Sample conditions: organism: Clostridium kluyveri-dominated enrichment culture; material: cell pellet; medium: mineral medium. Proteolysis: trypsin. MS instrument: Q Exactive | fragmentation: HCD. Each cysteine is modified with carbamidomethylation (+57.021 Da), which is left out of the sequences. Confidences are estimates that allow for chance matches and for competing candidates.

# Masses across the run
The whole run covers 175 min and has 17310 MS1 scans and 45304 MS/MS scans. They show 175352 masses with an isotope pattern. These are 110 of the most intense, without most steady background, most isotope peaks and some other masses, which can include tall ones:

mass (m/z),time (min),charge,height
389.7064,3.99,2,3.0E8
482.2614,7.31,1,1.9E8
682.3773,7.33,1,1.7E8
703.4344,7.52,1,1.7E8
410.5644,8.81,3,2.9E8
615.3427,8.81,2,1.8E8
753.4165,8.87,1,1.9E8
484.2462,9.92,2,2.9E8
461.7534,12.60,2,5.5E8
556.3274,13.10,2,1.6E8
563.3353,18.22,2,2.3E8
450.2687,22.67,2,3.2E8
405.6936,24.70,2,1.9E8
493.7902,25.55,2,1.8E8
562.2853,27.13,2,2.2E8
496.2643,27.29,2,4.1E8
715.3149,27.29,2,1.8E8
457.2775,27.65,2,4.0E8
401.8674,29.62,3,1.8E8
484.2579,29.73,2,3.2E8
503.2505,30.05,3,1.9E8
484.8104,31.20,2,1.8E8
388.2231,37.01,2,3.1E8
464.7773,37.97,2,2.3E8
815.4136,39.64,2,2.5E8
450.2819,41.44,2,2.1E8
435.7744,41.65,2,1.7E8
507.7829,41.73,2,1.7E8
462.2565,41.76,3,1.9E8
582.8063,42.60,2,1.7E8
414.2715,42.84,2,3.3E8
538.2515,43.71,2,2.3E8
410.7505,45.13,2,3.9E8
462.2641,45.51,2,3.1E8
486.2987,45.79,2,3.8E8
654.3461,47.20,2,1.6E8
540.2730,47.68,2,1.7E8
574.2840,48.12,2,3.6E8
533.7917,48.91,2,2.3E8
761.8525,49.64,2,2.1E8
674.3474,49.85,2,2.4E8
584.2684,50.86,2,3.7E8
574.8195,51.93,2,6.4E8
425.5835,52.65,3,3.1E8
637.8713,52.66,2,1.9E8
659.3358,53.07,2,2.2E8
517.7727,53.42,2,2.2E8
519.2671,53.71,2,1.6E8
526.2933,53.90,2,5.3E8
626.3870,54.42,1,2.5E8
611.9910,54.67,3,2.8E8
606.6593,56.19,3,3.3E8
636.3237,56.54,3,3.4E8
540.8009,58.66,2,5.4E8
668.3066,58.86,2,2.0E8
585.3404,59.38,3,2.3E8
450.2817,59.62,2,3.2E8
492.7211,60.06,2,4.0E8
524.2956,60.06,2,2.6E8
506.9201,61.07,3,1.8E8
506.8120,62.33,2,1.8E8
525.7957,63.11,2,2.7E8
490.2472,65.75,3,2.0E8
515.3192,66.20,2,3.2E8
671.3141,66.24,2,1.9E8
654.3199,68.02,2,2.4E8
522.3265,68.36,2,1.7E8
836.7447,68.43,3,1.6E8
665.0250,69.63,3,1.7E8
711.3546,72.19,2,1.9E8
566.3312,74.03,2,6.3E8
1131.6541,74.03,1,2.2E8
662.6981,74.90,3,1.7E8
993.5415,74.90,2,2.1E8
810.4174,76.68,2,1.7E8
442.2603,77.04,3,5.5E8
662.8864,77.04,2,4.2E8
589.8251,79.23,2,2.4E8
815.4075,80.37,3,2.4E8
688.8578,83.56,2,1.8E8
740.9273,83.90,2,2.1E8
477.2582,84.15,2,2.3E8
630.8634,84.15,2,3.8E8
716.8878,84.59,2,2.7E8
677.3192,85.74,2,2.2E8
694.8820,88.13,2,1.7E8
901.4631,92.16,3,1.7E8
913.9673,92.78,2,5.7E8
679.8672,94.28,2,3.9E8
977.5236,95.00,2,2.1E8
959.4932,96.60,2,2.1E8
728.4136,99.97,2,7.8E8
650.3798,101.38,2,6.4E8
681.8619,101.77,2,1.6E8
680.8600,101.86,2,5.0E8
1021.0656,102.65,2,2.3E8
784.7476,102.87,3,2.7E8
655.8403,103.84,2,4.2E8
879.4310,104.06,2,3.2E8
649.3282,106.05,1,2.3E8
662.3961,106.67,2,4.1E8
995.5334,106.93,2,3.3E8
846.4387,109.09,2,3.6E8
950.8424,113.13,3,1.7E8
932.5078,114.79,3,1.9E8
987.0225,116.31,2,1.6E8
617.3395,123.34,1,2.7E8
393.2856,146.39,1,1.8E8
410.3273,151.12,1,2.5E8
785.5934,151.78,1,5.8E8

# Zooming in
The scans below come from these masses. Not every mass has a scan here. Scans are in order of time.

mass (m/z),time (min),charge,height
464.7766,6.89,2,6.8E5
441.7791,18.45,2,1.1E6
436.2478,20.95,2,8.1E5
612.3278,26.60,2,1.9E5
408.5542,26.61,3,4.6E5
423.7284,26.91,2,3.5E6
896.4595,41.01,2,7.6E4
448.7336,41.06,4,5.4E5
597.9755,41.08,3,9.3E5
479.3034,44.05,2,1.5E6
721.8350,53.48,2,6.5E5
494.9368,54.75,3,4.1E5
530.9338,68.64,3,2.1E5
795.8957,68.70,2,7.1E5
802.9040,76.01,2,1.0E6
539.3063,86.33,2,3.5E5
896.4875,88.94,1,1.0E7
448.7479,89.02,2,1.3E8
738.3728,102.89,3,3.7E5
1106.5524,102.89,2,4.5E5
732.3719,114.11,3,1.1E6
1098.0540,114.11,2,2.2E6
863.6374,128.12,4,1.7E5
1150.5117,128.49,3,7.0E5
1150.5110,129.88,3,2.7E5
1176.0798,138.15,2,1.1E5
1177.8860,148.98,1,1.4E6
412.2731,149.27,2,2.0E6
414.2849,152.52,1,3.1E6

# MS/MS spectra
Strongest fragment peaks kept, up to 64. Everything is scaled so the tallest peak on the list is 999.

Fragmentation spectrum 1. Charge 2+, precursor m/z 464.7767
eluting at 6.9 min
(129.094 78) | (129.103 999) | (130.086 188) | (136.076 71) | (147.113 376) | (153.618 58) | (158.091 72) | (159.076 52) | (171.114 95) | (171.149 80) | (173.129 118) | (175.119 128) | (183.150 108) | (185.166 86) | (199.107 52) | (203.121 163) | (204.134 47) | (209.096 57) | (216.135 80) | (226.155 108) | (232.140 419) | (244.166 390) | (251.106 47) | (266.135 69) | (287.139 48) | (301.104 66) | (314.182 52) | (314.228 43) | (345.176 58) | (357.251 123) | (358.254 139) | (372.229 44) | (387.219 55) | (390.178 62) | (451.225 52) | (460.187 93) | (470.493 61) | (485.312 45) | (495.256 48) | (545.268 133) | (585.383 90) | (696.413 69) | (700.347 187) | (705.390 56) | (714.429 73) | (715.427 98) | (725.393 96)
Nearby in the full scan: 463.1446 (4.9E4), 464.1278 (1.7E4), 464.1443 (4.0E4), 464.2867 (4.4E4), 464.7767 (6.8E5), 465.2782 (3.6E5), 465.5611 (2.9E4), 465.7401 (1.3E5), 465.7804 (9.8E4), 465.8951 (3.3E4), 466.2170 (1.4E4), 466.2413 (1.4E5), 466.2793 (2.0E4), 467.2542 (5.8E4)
Plausible peptides:
#1 SKEVGAPIK, very likely, 95%
Fragment matches:
y1-H2O+: 129.103
y1-NH3+: 130.086
y1+: 147.113
b2-NH3+: 199.107
b2+: 216.135
b3+: 345.176
y3+: 357.251
y5+: 485.312

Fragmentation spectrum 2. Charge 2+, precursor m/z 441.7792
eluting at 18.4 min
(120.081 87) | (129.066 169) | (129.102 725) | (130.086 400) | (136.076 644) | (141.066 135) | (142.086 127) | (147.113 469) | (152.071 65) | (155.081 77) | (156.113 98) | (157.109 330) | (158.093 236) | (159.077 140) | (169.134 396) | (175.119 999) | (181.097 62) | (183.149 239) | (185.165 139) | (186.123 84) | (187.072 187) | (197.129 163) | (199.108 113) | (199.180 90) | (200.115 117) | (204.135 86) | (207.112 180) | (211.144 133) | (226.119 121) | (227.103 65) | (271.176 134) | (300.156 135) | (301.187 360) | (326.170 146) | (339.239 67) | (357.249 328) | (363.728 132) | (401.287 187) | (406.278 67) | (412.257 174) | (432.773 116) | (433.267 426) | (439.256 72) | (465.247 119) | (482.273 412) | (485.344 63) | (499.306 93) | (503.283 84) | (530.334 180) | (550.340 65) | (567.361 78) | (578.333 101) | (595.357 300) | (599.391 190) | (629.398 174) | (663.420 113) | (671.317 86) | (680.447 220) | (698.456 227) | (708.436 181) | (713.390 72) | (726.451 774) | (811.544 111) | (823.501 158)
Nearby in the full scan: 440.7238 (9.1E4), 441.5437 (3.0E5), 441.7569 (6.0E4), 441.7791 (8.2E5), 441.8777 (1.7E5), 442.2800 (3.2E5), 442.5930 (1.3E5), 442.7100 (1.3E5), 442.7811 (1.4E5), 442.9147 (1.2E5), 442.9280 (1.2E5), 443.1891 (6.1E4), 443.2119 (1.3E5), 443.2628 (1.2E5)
Plausible peptides: no peptide assigned

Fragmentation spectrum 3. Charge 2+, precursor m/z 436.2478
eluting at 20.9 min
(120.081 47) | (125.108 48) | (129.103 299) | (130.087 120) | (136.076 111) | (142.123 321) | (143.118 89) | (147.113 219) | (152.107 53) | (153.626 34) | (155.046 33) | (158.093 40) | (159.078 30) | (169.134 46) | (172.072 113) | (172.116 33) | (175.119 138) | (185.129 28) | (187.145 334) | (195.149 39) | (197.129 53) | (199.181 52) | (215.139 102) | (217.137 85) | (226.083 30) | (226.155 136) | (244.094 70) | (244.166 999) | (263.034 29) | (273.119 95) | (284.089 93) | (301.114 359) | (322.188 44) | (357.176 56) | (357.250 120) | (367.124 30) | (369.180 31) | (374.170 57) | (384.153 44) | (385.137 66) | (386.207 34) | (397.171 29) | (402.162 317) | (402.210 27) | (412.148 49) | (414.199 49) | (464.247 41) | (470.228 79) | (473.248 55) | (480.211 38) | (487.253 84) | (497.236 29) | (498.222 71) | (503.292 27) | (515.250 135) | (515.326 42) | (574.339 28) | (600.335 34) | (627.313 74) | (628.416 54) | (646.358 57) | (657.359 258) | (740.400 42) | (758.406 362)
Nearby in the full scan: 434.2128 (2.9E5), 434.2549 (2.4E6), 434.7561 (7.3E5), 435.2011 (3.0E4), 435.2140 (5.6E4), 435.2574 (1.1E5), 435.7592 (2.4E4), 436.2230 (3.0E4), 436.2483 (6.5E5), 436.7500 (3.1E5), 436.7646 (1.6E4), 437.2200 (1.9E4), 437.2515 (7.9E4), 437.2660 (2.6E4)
Plausible peptides:
#1 ITGNEIPK, near certain, 99%
Fragment matches:
y1-H2O+: 129.103
y1-NH3+: 130.087
y1+: 147.113
int TG: 159.078
int GN: 172.072
a2+: 187.145
b2-H2O+: 197.129
b2+: 215.139
int NE-H2O: 226.083
y2-H2O+: 226.155
int NE: 244.094
y2+: 244.166
int TGN: 273.119
int GNE: 301.114
int NEI: 357.176
y3+: 357.250
b4-NH3+: 369.180
b4+: 386.207
int TGNE: 402.162
int GNEI: 414.199
a5+: 487.253
b5-H2O+: 497.236
b5-NH3+: 498.222
b5+: 515.250
y5+: 600.335
y6+: 657.359
y7-H2O+: 740.400
y7+: 758.406

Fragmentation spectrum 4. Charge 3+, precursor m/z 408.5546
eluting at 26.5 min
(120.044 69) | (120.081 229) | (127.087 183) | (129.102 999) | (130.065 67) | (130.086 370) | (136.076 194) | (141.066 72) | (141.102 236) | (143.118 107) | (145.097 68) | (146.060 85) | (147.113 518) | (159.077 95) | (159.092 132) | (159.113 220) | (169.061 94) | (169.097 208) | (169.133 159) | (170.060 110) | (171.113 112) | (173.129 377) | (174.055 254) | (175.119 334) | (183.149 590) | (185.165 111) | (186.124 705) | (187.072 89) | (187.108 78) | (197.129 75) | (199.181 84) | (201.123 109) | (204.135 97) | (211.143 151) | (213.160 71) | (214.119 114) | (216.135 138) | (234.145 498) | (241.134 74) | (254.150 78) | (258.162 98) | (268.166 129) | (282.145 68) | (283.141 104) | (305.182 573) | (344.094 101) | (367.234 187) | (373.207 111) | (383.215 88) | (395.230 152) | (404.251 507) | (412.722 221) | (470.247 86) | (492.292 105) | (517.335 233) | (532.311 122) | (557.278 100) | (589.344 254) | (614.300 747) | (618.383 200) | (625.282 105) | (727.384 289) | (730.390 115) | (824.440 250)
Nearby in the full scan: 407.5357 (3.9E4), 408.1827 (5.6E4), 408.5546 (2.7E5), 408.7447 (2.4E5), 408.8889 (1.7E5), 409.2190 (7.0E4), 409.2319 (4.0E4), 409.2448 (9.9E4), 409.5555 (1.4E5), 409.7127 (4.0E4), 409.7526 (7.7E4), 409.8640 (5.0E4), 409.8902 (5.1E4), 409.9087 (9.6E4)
Plausible peptides:
#1 NVSVPLGSSAHR, near certain, 99%
Fragment matches:
y1+: 175.119
a2+: 186.124
b2+: 214.119
int PLG: 268.166
b3-H2O+: 283.141
int VPLG: 367.234
y3+: 383.215
y8++: 412.722
y4+: 470.247
y5+: 557.278
y6+: 614.300
y7+: 727.384
y8+: 824.440

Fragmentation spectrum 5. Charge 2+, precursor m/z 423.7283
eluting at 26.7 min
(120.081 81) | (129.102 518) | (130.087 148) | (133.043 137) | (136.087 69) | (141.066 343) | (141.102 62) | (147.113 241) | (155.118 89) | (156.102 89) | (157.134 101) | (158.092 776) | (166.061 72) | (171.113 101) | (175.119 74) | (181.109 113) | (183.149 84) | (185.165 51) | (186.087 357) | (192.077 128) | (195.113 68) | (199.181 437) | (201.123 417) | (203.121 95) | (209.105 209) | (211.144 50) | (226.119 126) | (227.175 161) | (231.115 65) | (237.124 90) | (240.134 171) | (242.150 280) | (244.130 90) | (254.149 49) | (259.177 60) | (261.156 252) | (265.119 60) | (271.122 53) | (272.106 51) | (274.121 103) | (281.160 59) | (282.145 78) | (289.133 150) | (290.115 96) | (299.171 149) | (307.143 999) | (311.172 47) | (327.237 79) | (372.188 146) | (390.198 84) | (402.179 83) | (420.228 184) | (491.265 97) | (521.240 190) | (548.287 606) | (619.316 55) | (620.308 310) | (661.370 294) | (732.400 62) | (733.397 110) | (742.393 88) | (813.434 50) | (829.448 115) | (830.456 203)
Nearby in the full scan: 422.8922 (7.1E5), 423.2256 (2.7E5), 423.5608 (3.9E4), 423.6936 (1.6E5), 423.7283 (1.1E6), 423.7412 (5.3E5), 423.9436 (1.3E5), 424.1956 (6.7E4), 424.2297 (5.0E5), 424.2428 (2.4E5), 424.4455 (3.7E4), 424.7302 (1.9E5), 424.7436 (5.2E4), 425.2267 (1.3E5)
Plausible peptides:
#1 NALQICK, near certain, 99%
Fragment matches:
y1-H2O+: 129.102
y1-NH3+: 130.087
immonium C(cam): 133.043
y1+: 147.113
a2+: 158.092
b2+: 186.087
b3-H2O+: 281.160
b3-NH3+: 282.145
y2-H2O+: 289.133
y2-NH3+: 290.115
b3+: 299.171
y2+: 307.143
int QIC: 402.179
y3+: 420.228
y4+: 548.287
y5+: 661.370
y6+: 732.400

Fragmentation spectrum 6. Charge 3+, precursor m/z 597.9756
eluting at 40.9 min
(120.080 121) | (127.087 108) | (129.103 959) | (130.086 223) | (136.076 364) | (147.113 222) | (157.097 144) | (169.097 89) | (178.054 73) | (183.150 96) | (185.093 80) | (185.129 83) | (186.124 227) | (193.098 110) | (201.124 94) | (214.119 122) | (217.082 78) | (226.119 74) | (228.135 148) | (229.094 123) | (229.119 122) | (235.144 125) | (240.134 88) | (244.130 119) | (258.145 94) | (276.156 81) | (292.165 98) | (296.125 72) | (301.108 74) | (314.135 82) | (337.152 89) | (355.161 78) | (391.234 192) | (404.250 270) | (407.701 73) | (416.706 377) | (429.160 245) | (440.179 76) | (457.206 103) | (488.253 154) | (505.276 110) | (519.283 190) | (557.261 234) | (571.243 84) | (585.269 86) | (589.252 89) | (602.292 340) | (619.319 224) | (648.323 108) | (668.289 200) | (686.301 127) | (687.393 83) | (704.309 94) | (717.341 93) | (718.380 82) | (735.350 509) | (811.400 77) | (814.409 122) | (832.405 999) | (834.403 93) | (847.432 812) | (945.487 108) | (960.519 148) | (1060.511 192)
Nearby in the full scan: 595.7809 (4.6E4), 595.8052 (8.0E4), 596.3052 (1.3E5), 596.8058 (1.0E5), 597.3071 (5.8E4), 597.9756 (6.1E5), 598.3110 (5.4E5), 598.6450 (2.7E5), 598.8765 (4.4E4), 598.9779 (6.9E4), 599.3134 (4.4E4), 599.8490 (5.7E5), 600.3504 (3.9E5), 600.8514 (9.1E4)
Plausible peptides:
#1 KYVNNLDLPSEDKEK, near certain, 99%
Fragment matches:
y1-H2O+: 129.103
y1-NH3+: 130.086
immonium Y: 136.076
y1+: 147.113
int PS-CO: 157.097
int PS: 185.093
int VN-CO: 186.124
int LD-CO: 201.124
int VN: 214.119
int SE: 217.082
int NL: 228.135
int NN: 229.094
int LD: 229.119
int DK: 244.130
y2-H2O+: 258.145
y2+: 276.156
b2+: 292.165
int PSE-H2O: 296.125
int PSE: 314.135
b3+: 391.234
y3+: 404.250
y7-H2O++: 407.701
y7++: 416.706
int PSED: 429.160
int NNLD: 457.206
b4-NH3+: 488.253
b4+: 505.276
int PSEDK: 557.261
b5-NH3+: 602.292
b5+: 619.319
y5+: 648.323
int PSEDKE: 686.301
y6-H2O+: 717.341
y6+: 735.350
y7+: 832.405
b7+: 847.432
y8+: 945.487
b8+: 960.519
y9+: 1060.511

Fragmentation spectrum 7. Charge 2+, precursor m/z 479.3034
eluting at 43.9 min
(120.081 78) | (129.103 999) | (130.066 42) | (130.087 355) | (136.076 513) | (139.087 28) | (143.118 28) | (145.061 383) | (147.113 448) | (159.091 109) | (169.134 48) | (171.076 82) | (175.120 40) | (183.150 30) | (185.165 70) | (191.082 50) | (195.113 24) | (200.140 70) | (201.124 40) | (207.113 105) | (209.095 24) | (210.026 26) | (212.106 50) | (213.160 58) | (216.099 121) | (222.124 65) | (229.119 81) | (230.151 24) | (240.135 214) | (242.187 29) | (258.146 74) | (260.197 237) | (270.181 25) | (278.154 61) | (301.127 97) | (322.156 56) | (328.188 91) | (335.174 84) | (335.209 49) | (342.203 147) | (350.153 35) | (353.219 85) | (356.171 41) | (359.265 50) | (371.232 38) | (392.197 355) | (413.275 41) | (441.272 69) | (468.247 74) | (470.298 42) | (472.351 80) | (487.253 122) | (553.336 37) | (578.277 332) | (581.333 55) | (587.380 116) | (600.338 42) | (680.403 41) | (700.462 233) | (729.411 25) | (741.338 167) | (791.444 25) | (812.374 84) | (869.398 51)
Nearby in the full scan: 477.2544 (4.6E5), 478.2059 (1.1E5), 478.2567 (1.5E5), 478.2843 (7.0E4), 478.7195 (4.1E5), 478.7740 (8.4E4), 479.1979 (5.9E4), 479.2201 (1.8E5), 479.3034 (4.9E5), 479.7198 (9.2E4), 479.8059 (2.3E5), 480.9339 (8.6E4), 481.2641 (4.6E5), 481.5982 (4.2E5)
Plausible peptides:
#1 KELVDLLK, near certain, 98%
Fragment matches:
y1-H2O+: 129.103
y1-NH3+: 130.087
y1+: 147.113
a2+: 230.151
b2-H2O+: 240.135
y2-H2O+: 242.187
b2+: 258.146
y2+: 260.197
int LVD: 328.188
int ELV: 342.203
b3-H2O+: 353.219
b3+: 371.232
int LVDL: 441.272
b4+: 470.298
y5+: 587.380
b6-H2O+: 680.403
y6+: 700.462

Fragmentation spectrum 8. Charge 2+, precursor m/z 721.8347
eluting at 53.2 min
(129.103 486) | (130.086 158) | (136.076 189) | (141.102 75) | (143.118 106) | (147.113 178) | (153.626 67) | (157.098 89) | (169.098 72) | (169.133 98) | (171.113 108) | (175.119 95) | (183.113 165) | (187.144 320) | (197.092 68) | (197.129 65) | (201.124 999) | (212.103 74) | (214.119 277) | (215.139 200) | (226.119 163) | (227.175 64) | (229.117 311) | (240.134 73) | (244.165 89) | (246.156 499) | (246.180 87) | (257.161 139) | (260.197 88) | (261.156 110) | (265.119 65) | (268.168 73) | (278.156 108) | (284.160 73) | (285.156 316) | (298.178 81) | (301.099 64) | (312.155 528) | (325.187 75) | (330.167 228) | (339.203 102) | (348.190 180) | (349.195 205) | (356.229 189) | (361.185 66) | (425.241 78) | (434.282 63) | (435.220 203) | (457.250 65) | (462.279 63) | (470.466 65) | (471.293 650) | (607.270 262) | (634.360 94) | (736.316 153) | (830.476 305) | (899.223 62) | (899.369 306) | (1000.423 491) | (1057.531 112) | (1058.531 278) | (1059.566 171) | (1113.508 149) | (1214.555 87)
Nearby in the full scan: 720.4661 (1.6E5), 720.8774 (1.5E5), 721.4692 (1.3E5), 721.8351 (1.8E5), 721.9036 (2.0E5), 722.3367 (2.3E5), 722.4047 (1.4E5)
Plausible peptides:
#1 DITLTYEGDSSNK, near certain, 99%
Fragment matches:
y1-H2O+: 129.103
y1-NH3+: 130.086
immonium Y: 136.076
y1+: 147.113
int IT-CO: 187.144
int IT-H2O: 197.129
a2+: 201.124
int IT: 215.139
b2+: 229.117
y2+: 261.156
int TY: 265.119
b3-H2O+: 312.155
b3+: 330.167
y3+: 348.190
b4-H2O+: 425.241
y4+: 435.220
y6+: 607.270
y7+: 736.316
y8+: 899.369
y9+: 1000.423
y10+: 1113.508
y11+: 1214.555

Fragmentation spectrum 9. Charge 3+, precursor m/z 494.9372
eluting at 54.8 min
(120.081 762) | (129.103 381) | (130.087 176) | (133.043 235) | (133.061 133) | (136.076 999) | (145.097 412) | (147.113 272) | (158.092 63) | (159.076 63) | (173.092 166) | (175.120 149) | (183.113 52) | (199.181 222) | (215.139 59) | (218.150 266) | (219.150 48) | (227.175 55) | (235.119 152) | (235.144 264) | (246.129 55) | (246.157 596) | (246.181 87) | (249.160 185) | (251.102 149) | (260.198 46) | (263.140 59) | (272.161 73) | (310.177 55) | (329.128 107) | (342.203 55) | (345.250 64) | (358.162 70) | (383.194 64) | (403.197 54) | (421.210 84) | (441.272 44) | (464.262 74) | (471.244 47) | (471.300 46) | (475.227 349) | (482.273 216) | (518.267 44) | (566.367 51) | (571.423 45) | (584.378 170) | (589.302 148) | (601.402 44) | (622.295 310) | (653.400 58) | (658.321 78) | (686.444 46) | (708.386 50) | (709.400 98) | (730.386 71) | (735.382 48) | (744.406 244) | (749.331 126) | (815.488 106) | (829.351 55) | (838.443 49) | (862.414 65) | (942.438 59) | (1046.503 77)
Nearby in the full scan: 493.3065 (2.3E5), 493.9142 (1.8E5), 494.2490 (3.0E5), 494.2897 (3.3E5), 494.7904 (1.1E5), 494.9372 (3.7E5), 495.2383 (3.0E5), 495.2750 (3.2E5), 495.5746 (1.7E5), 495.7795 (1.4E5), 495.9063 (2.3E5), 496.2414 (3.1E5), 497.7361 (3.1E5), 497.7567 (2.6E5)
Plausible peptides:
#1 LITGLM(ox)ENIPHTK, very likely, 85%
Fragment matches:
y1-H2O+: 129.103
y1-NH3+: 130.087
y1+: 147.113
a2+: 199.181
b2+: 227.175
y4-H2O+: 464.262
y4+: 482.273
y6+: 709.400
y7+: 838.443

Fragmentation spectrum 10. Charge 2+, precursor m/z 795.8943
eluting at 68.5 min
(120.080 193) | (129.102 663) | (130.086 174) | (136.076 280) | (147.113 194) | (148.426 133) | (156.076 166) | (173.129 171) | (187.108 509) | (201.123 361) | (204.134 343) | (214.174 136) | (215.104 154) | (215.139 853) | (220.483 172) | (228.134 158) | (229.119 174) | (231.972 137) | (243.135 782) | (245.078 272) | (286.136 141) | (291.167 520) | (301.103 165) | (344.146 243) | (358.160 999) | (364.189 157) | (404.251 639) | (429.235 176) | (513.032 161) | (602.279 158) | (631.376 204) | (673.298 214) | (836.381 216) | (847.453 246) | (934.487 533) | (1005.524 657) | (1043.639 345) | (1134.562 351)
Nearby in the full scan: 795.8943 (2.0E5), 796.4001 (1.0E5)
Plausible peptides:
#1 IEDVEASSENIISGK, near certain, 99%
Fragment matches:
y1-H2O+: 129.102
y1-NH3+: 130.086
y1+: 147.113
int IS-CO: 173.129
y2-NH3+: 187.108
int IS: 201.123
y2+: 204.134
int DV: 215.104
a2+: 215.139
int NI: 228.134
int VE: 229.119
b2+: 243.135
int ED: 245.078
y3+: 291.167
int EDV: 344.146
b3+: 358.160
y4+: 404.251
y6+: 631.376
y8+: 847.453
y9+: 934.487
y10+: 1005.524
y11+: 1134.562

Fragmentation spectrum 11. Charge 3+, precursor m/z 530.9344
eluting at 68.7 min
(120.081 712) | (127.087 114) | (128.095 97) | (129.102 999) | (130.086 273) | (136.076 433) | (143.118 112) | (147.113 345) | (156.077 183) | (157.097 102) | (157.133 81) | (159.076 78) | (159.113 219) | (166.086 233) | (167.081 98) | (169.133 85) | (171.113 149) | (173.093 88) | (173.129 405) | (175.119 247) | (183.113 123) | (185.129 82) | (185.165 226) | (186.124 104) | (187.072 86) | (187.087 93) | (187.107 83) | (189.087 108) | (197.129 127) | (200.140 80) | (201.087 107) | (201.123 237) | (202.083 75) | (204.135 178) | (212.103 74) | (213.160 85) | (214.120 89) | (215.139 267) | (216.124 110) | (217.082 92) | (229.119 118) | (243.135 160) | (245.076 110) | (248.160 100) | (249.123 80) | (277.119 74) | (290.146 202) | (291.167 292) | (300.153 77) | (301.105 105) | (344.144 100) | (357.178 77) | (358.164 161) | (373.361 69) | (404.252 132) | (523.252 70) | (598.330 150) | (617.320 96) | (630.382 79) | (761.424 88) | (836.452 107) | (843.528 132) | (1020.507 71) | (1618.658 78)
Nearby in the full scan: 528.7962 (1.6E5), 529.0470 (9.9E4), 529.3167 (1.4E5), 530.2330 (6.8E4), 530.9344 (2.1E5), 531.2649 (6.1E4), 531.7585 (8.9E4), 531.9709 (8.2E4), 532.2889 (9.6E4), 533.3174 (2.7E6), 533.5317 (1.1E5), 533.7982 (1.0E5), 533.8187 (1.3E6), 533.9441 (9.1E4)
Same neutral mass as scan 10, at another charge and at about the same time. Recurring here: that scan's b2+, b3+, y1+, y2+, y3+ and y4+.
Plausible peptides:
#1 IEDVEASSENIISGK, very likely, 90%
Fragment matches:
y1-H2O+: 129.102
y1-NH3+: 130.086
y1+: 147.113
y2-H2O+: 186.124
y2-NH3+: 187.107
y2+: 204.135
a2+: 215.139
b2+: 243.135
y3+: 291.167
b3+: 358.164
y4+: 404.252
y12++: 617.320

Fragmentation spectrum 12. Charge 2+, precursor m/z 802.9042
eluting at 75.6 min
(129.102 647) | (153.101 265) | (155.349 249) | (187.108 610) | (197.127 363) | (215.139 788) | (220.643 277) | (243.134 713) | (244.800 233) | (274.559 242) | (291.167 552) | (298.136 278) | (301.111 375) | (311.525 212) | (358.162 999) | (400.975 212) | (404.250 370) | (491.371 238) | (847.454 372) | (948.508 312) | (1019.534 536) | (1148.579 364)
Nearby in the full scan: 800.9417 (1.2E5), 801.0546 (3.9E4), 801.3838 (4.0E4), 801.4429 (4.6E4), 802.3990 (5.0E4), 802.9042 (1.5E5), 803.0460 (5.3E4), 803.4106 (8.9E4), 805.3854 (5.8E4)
Plausible peptides:
#1 IEDVEASSE(me)NIISGK, toss-up, 50%
Fragment matches:
y1-H2O+: 129.102
y2-NH3+: 187.108
a2+: 215.139
b2+: 243.134
y3+: 291.167
b3+: 358.162
y4+: 404.250
y9+: 948.508
y10+: 1019.534
y11+: 1148.579

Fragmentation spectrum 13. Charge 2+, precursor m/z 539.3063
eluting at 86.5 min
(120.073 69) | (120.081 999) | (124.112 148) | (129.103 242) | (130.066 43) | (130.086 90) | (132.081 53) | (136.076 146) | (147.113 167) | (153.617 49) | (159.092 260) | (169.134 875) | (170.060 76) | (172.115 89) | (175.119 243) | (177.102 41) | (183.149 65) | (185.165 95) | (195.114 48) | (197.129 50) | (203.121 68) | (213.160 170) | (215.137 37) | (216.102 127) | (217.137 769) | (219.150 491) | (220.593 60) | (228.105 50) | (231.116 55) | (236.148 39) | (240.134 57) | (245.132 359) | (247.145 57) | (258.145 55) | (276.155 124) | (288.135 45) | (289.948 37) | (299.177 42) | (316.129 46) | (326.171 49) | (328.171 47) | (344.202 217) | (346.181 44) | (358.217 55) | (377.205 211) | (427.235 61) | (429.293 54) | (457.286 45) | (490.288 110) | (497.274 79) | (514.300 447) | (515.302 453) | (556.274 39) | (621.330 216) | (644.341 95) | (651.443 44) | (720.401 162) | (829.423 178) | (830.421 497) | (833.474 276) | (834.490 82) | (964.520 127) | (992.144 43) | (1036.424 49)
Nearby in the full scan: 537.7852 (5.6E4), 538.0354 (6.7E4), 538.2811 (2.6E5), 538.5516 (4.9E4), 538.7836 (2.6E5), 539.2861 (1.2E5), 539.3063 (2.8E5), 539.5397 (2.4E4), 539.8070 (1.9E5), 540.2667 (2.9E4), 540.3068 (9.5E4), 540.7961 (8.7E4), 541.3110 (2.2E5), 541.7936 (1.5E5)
Plausible peptides:
#1 IMLVMLTEK, near certain, 99%
Fragment matches:
y1-H2O+: 129.103
y1-NH3+: 130.086
y1+: 147.113
a2+: 217.137
b2+: 245.132
y2-H2O+: 258.145
y2+: 276.155
int MLT-H2O: 328.171
int MLV: 344.202
int MLT: 346.181
b3+: 358.217
y3+: 377.205
a4+: 429.293
b4+: 457.286
y4+: 490.288
y5+: 621.330
y6+: 720.401
y7+: 833.474
y8+: 964.520

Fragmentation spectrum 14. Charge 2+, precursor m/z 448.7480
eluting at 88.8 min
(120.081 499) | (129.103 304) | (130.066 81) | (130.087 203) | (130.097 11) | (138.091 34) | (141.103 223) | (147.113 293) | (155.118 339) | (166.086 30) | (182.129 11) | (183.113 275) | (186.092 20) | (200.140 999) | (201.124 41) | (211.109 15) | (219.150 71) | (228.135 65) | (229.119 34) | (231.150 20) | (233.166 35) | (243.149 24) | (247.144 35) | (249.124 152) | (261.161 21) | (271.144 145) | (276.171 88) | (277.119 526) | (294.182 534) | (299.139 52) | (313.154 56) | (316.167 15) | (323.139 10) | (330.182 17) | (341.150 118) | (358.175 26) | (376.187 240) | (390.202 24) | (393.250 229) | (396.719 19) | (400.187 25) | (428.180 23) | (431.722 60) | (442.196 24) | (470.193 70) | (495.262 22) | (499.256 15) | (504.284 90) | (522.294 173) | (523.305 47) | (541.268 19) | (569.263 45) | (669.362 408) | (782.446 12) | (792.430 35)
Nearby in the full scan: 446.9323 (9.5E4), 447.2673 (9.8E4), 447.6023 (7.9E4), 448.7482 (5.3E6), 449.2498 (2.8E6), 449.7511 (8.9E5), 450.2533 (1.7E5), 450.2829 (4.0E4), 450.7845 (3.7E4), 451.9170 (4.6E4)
Plausible peptides:
#1 NIFEVFK, near certain, 99%
Fragment matches:
immonium F: 120.081
y1-H2O+: 129.103
y1-NH3+: 130.087
y1+: 147.113
a2+: 200.140
int EV-CO: 201.124
b2-NH3+: 211.109
int VF-CO: 219.150
b2+: 228.135
int EV: 229.119
int IF-CO: 233.166
int VF: 247.144
int FE-CO: 249.124
int IF: 261.161
y2-H2O+: 276.171
int FE: 277.119
y2+: 294.182
b3-NH3+: 358.175
int FEV: 376.187
int IFE: 390.202
y3+: 393.250
y4-H2O+: 504.284
y4+: 522.294
y5+: 669.362
y6+: 782.446

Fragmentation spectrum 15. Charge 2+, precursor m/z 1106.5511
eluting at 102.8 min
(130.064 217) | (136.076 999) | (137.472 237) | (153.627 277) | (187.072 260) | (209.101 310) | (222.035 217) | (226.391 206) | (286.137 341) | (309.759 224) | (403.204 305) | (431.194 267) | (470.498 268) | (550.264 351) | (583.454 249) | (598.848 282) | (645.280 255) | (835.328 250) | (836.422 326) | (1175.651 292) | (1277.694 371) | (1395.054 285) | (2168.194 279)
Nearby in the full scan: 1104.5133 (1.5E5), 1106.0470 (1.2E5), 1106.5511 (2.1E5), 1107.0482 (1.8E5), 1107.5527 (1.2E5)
Plausible peptides:
#1 EGVYAGGDSVTGAATVILAM(ox)GAGK picked at isotope +1, toss-up, 60%
Fragment matches:
immonium Y: 136.076
b2+: 187.072
b3+: 286.137
b4-H2O+: 431.194
y6+: 550.264
y13+: 1175.651

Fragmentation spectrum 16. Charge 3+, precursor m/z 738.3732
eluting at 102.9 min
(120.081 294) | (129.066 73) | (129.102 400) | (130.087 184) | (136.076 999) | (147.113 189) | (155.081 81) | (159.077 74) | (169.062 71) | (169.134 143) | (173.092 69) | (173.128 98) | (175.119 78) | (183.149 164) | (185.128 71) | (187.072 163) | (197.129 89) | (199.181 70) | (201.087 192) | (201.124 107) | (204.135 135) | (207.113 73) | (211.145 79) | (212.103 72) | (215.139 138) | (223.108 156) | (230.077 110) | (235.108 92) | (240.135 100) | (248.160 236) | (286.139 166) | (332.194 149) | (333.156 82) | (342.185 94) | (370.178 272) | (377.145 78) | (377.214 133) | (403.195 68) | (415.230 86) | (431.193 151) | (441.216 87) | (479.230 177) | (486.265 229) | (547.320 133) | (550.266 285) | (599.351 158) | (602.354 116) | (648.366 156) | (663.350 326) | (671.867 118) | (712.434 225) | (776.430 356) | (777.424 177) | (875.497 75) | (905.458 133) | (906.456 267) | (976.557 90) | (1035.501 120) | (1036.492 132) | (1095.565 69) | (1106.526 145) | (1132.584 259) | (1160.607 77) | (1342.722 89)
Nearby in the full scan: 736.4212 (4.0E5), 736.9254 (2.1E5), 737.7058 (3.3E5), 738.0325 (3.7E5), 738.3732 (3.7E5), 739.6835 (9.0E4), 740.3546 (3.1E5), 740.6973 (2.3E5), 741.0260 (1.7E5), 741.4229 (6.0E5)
Plausible peptides:
#1 EGVYAGGDSVTGAATVILAM(ox)GAGK picked at isotope +2, very likely, 90%
Fragment matches:
y1-H2O+: 129.102
y1-NH3+: 130.087
immonium Y: 136.076
y1+: 147.113
a2+: 159.077
b2-H2O+: 169.062
b2+: 187.072
y2+: 204.135
int GGD: 230.077
b3+: 286.139
y4+: 332.194
y5-CH4SO+: 415.230
b4-H2O+: 431.193
y5+: 479.230
y6-CH4SO+: 486.265
y6+: 550.266
y7-CH4SO+: 599.351
y7+: 663.350
y8-CH4SO+: 712.434
y8+: 776.430
y9+: 875.497
y10+: 976.557

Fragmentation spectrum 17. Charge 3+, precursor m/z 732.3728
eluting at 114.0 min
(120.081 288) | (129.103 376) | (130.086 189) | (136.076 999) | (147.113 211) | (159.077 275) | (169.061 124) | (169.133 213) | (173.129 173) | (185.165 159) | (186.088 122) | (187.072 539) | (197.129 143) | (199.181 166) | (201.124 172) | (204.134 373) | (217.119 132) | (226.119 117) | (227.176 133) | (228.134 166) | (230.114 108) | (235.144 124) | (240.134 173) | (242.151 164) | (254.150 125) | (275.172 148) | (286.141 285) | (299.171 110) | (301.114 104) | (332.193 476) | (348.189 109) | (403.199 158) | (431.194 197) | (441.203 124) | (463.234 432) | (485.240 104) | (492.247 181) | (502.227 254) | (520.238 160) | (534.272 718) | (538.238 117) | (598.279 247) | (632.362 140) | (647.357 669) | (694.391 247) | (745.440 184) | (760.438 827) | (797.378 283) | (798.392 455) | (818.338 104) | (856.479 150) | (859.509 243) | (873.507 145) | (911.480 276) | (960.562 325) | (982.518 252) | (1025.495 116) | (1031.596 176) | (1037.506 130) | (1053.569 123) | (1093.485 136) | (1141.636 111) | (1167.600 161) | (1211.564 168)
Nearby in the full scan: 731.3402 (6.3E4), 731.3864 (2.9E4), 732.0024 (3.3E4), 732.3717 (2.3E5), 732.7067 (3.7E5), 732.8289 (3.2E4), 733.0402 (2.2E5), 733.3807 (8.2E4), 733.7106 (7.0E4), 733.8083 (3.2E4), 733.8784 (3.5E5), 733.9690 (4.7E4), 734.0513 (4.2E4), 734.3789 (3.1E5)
Plausible peptides:
#1 EGVYAGGDSVTGAATVILAMGAGK, near certain, 99%
Fragment matches:
y1-H2O+: 129.103
y1-NH3+: 130.086
immonium Y: 136.076
y1+: 147.113
a2+: 159.077
b2-H2O+: 169.061
int VT-CO: 173.129
int AGG: 186.088
b2+: 187.072
int IL-CO: 199.181
int VT: 201.124
y2+: 204.134
int IL: 227.176
int TGA: 230.114
y3+: 275.172
b3+: 286.141
int AGGD: 301.114
y4+: 332.193
b4-H2O+: 431.194
y5+: 463.234
a5+: 492.247
b5-H2O+: 502.227
b5+: 520.238
y6+: 534.272
y7+: 647.357
y8+: 760.438
b9-H2O+: 818.338
y9+: 859.509
y10+: 960.562
y11+: 1031.596
b12+: 1093.485
y13-H2O+: 1141.636

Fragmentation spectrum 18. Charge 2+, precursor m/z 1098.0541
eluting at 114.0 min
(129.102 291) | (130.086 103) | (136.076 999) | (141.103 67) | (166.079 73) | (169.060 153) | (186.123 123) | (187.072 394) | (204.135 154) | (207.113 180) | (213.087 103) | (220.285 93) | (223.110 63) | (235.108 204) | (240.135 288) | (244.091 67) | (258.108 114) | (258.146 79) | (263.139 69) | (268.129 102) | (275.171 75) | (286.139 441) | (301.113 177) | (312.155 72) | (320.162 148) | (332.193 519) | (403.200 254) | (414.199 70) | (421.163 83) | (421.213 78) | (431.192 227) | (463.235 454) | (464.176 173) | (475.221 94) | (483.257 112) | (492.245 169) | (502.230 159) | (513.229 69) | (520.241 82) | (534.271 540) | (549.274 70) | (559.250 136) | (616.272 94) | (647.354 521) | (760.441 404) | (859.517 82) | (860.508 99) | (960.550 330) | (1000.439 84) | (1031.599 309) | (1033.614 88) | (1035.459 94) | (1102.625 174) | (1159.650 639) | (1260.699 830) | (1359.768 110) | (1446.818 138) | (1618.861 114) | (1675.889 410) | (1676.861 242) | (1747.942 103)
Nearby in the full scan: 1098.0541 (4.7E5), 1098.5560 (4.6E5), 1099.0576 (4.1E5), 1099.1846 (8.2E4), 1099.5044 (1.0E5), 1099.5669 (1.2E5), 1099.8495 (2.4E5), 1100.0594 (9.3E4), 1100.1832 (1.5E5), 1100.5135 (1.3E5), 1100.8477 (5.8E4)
Same neutral mass as scan 17, at another charge and at about the same time. Recurring here: scan 17's y4+, y5+, y6+, y7+, y8+, y9+, y10+ and y11+.
Plausible peptides:
#1 EGVYAGGDSVTGAATVILAMGAGK, near certain, 99%
Fragment matches:
y1-H2O+: 129.102
y1-NH3+: 130.086
immonium Y: 136.076
b2-H2O+: 169.060
y2-H2O+: 186.123
b2+: 187.072
y2+: 204.135
int YA-CO: 207.113
int YA: 235.108
a3+: 258.146
int VY: 263.139
b3-H2O+: 268.129
y3+: 275.171
b3+: 286.139
int AGGD: 301.113
int GVY: 320.162
y4+: 332.193
b4-H2O+: 431.192
y5+: 463.235
a5+: 492.245
b5-H2O+: 502.230
b5+: 520.241
y6+: 534.271
b6-H2O+: 559.250
b7-H2O+: 616.272
y7+: 647.354
y8+: 760.441
y9+: 859.517
y10+: 960.550
y11+: 1031.599
y12+: 1102.625
y13+: 1159.650
y14+: 1260.699
y15+: 1359.768
y16+: 1446.818
y18+: 1618.861
y19+: 1675.889

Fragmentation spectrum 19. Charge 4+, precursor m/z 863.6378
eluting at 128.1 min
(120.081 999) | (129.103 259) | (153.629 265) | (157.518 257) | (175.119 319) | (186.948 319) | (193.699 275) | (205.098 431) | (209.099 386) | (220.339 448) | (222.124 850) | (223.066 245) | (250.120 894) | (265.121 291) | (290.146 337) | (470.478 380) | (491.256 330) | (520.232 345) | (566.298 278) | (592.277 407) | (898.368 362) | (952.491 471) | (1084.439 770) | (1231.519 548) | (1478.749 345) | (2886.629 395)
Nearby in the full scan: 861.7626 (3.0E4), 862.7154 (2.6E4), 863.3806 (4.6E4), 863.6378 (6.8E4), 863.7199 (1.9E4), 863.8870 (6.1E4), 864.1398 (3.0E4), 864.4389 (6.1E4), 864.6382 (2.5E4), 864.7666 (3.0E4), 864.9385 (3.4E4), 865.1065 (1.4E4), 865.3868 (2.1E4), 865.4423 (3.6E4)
Plausible peptides:
#1 AAINQGLQCDIDTGVAYEAEVFGECFATEDR picked at isotope +2, toss-up, 55%
Fragment matches:
immonium F: 120.081
y1+: 175.119
y2+: 290.146
y4+: 520.232
y7+: 898.368
y9+: 1084.439
y10+: 1231.519

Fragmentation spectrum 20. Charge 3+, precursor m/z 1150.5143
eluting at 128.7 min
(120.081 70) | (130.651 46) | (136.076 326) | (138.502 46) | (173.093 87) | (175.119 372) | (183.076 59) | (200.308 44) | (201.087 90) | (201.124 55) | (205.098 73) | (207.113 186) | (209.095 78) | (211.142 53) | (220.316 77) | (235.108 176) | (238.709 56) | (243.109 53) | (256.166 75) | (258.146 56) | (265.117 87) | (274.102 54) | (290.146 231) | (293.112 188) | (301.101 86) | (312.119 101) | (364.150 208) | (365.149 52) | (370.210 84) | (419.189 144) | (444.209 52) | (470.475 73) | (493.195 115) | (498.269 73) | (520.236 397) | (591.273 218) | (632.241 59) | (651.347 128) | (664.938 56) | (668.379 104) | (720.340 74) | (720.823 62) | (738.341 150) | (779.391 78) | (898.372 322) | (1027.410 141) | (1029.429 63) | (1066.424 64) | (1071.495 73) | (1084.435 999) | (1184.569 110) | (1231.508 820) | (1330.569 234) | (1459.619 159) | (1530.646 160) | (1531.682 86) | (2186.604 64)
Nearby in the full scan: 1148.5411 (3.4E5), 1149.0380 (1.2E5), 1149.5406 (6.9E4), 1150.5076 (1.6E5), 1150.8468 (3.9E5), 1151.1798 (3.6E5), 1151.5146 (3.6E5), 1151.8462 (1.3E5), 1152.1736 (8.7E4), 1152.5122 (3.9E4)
Plausible peptides:
#1 AAINQGLQCDIDTGVAYEAEVFGECFATEDR, near certain, 99%
Fragment matches:
immonium F: 120.081
immonium Y: 136.076
int AT: 173.093
y1+: 175.119
int EA-H2O: 183.076
int EA: 201.087
int FG: 205.098
int AY-CO: 207.113
int AY: 235.108
int NQ: 243.109
b3+: 256.166
int TGV: 258.146
int YE-CO: 265.117
int DTG: 274.102
y2+: 290.146
int YE: 293.112
int AYE: 364.150
b4+: 370.210
y3+: 419.189
int YEAE: 493.195
b5+: 498.269
y4+: 520.236
y5+: 591.273
b7-NH3+: 651.347
b7+: 668.379
y6-H2O+: 720.340
y6+: 738.341
y7+: 898.372
y8+: 1027.410
y9-H2O+: 1066.424
b10+: 1071.495
y9+: 1084.435
b11+: 1184.569
y10+: 1231.508
y11+: 1330.569
y12+: 1459.619
y13+: 1530.646
y27-H2O++: 1531.682

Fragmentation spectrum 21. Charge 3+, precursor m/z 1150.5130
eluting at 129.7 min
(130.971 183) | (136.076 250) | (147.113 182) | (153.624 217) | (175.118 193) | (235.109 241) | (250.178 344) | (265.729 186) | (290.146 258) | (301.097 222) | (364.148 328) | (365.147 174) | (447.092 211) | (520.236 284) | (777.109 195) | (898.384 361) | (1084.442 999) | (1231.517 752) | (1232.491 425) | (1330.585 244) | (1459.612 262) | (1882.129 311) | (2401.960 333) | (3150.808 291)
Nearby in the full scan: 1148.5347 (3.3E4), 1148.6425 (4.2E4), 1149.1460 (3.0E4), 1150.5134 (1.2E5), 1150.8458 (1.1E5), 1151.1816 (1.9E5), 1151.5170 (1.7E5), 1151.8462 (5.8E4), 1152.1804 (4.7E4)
The same precursor as scan 20. Shared peaks include that scan's y1+, y2+, y4+, y7+, y9+, y10+, y11+ and y12+.
Plausible peptides:
#1 AAINQGLQCDIDTGVAYEAEVFGECFATEDR, very likely, 90%
Fragment matches:
immonium Y: 136.076
y1+: 175.118
int AY: 235.109
y2+: 290.146
int AYE: 364.148
y4+: 520.236
y7+: 898.384
y9+: 1084.442
y10+: 1231.517
y11+: 1330.585
y12+: 1459.612

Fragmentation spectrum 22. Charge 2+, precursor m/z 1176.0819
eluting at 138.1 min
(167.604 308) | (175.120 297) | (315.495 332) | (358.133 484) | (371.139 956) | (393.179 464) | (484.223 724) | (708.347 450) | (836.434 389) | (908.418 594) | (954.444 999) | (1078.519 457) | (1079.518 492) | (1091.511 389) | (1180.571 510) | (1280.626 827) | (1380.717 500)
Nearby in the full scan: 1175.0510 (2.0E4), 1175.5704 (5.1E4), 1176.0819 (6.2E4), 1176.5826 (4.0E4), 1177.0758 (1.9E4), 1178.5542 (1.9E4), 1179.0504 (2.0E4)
Plausible peptides:
#1 CAVGIQDNLVTTGIAEALMMDK picked at isotope +1, toss-up, 60%
Fragment matches:
int QDN: 358.133
y3+: 393.179
y6+: 708.347
y8+: 908.418
b9-NH3+: 954.444
y10+: 1078.519
y10+ isotope: 1079.518
y12+: 1280.626

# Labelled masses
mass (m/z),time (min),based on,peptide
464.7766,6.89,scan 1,SKEVGAPIK
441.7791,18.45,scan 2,unlabelled
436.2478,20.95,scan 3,ITGNEIPK
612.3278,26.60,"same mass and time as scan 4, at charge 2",NVSVPLGSSAHR
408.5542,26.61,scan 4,NVSVPLGSSAHR
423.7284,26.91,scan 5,NALQICK
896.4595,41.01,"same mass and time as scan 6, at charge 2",KYVNNLDLPSEDKEK
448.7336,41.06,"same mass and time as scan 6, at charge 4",KYVNNLDLPSEDKEK
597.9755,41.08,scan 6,KYVNNLDLPSEDKEK
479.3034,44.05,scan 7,KELVDLLK
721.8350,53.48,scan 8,DITLTYEGDSSNK
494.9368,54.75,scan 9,LITGLM(ox)ENIPHTK
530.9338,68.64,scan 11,IEDVEASSENIISGK
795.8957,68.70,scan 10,IEDVEASSENIISGK
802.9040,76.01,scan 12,IEDVEASSE(me)NIISGK (only a guess)
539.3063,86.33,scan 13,IMLVMLTEK
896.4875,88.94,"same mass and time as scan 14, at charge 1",NIFEVFK
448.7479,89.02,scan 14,NIFEVFK
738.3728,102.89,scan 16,EGVYAGGDSVTGAATVILAM(ox)GAGK picked at isotope +2
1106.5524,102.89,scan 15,EGVYAGGDSVTGAATVILAM(ox)GAGK picked at isotope +1 (uncertain)
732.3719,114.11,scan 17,EGVYAGGDSVTGAATVILAMGAGK
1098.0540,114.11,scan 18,EGVYAGGDSVTGAATVILAMGAGK
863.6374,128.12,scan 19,AAINQGLQCDIDTGVAYEAEVFGECFATEDR picked at isotope +2 (uncertain)
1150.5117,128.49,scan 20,AAINQGLQCDIDTGVAYEAEVFGECFATEDR
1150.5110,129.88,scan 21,AAINQGLQCDIDTGVAYEAEVFGECFATEDR
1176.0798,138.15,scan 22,CAVGIQDNLVTTGIAEALMMDK picked at isotope +1 (uncertain)
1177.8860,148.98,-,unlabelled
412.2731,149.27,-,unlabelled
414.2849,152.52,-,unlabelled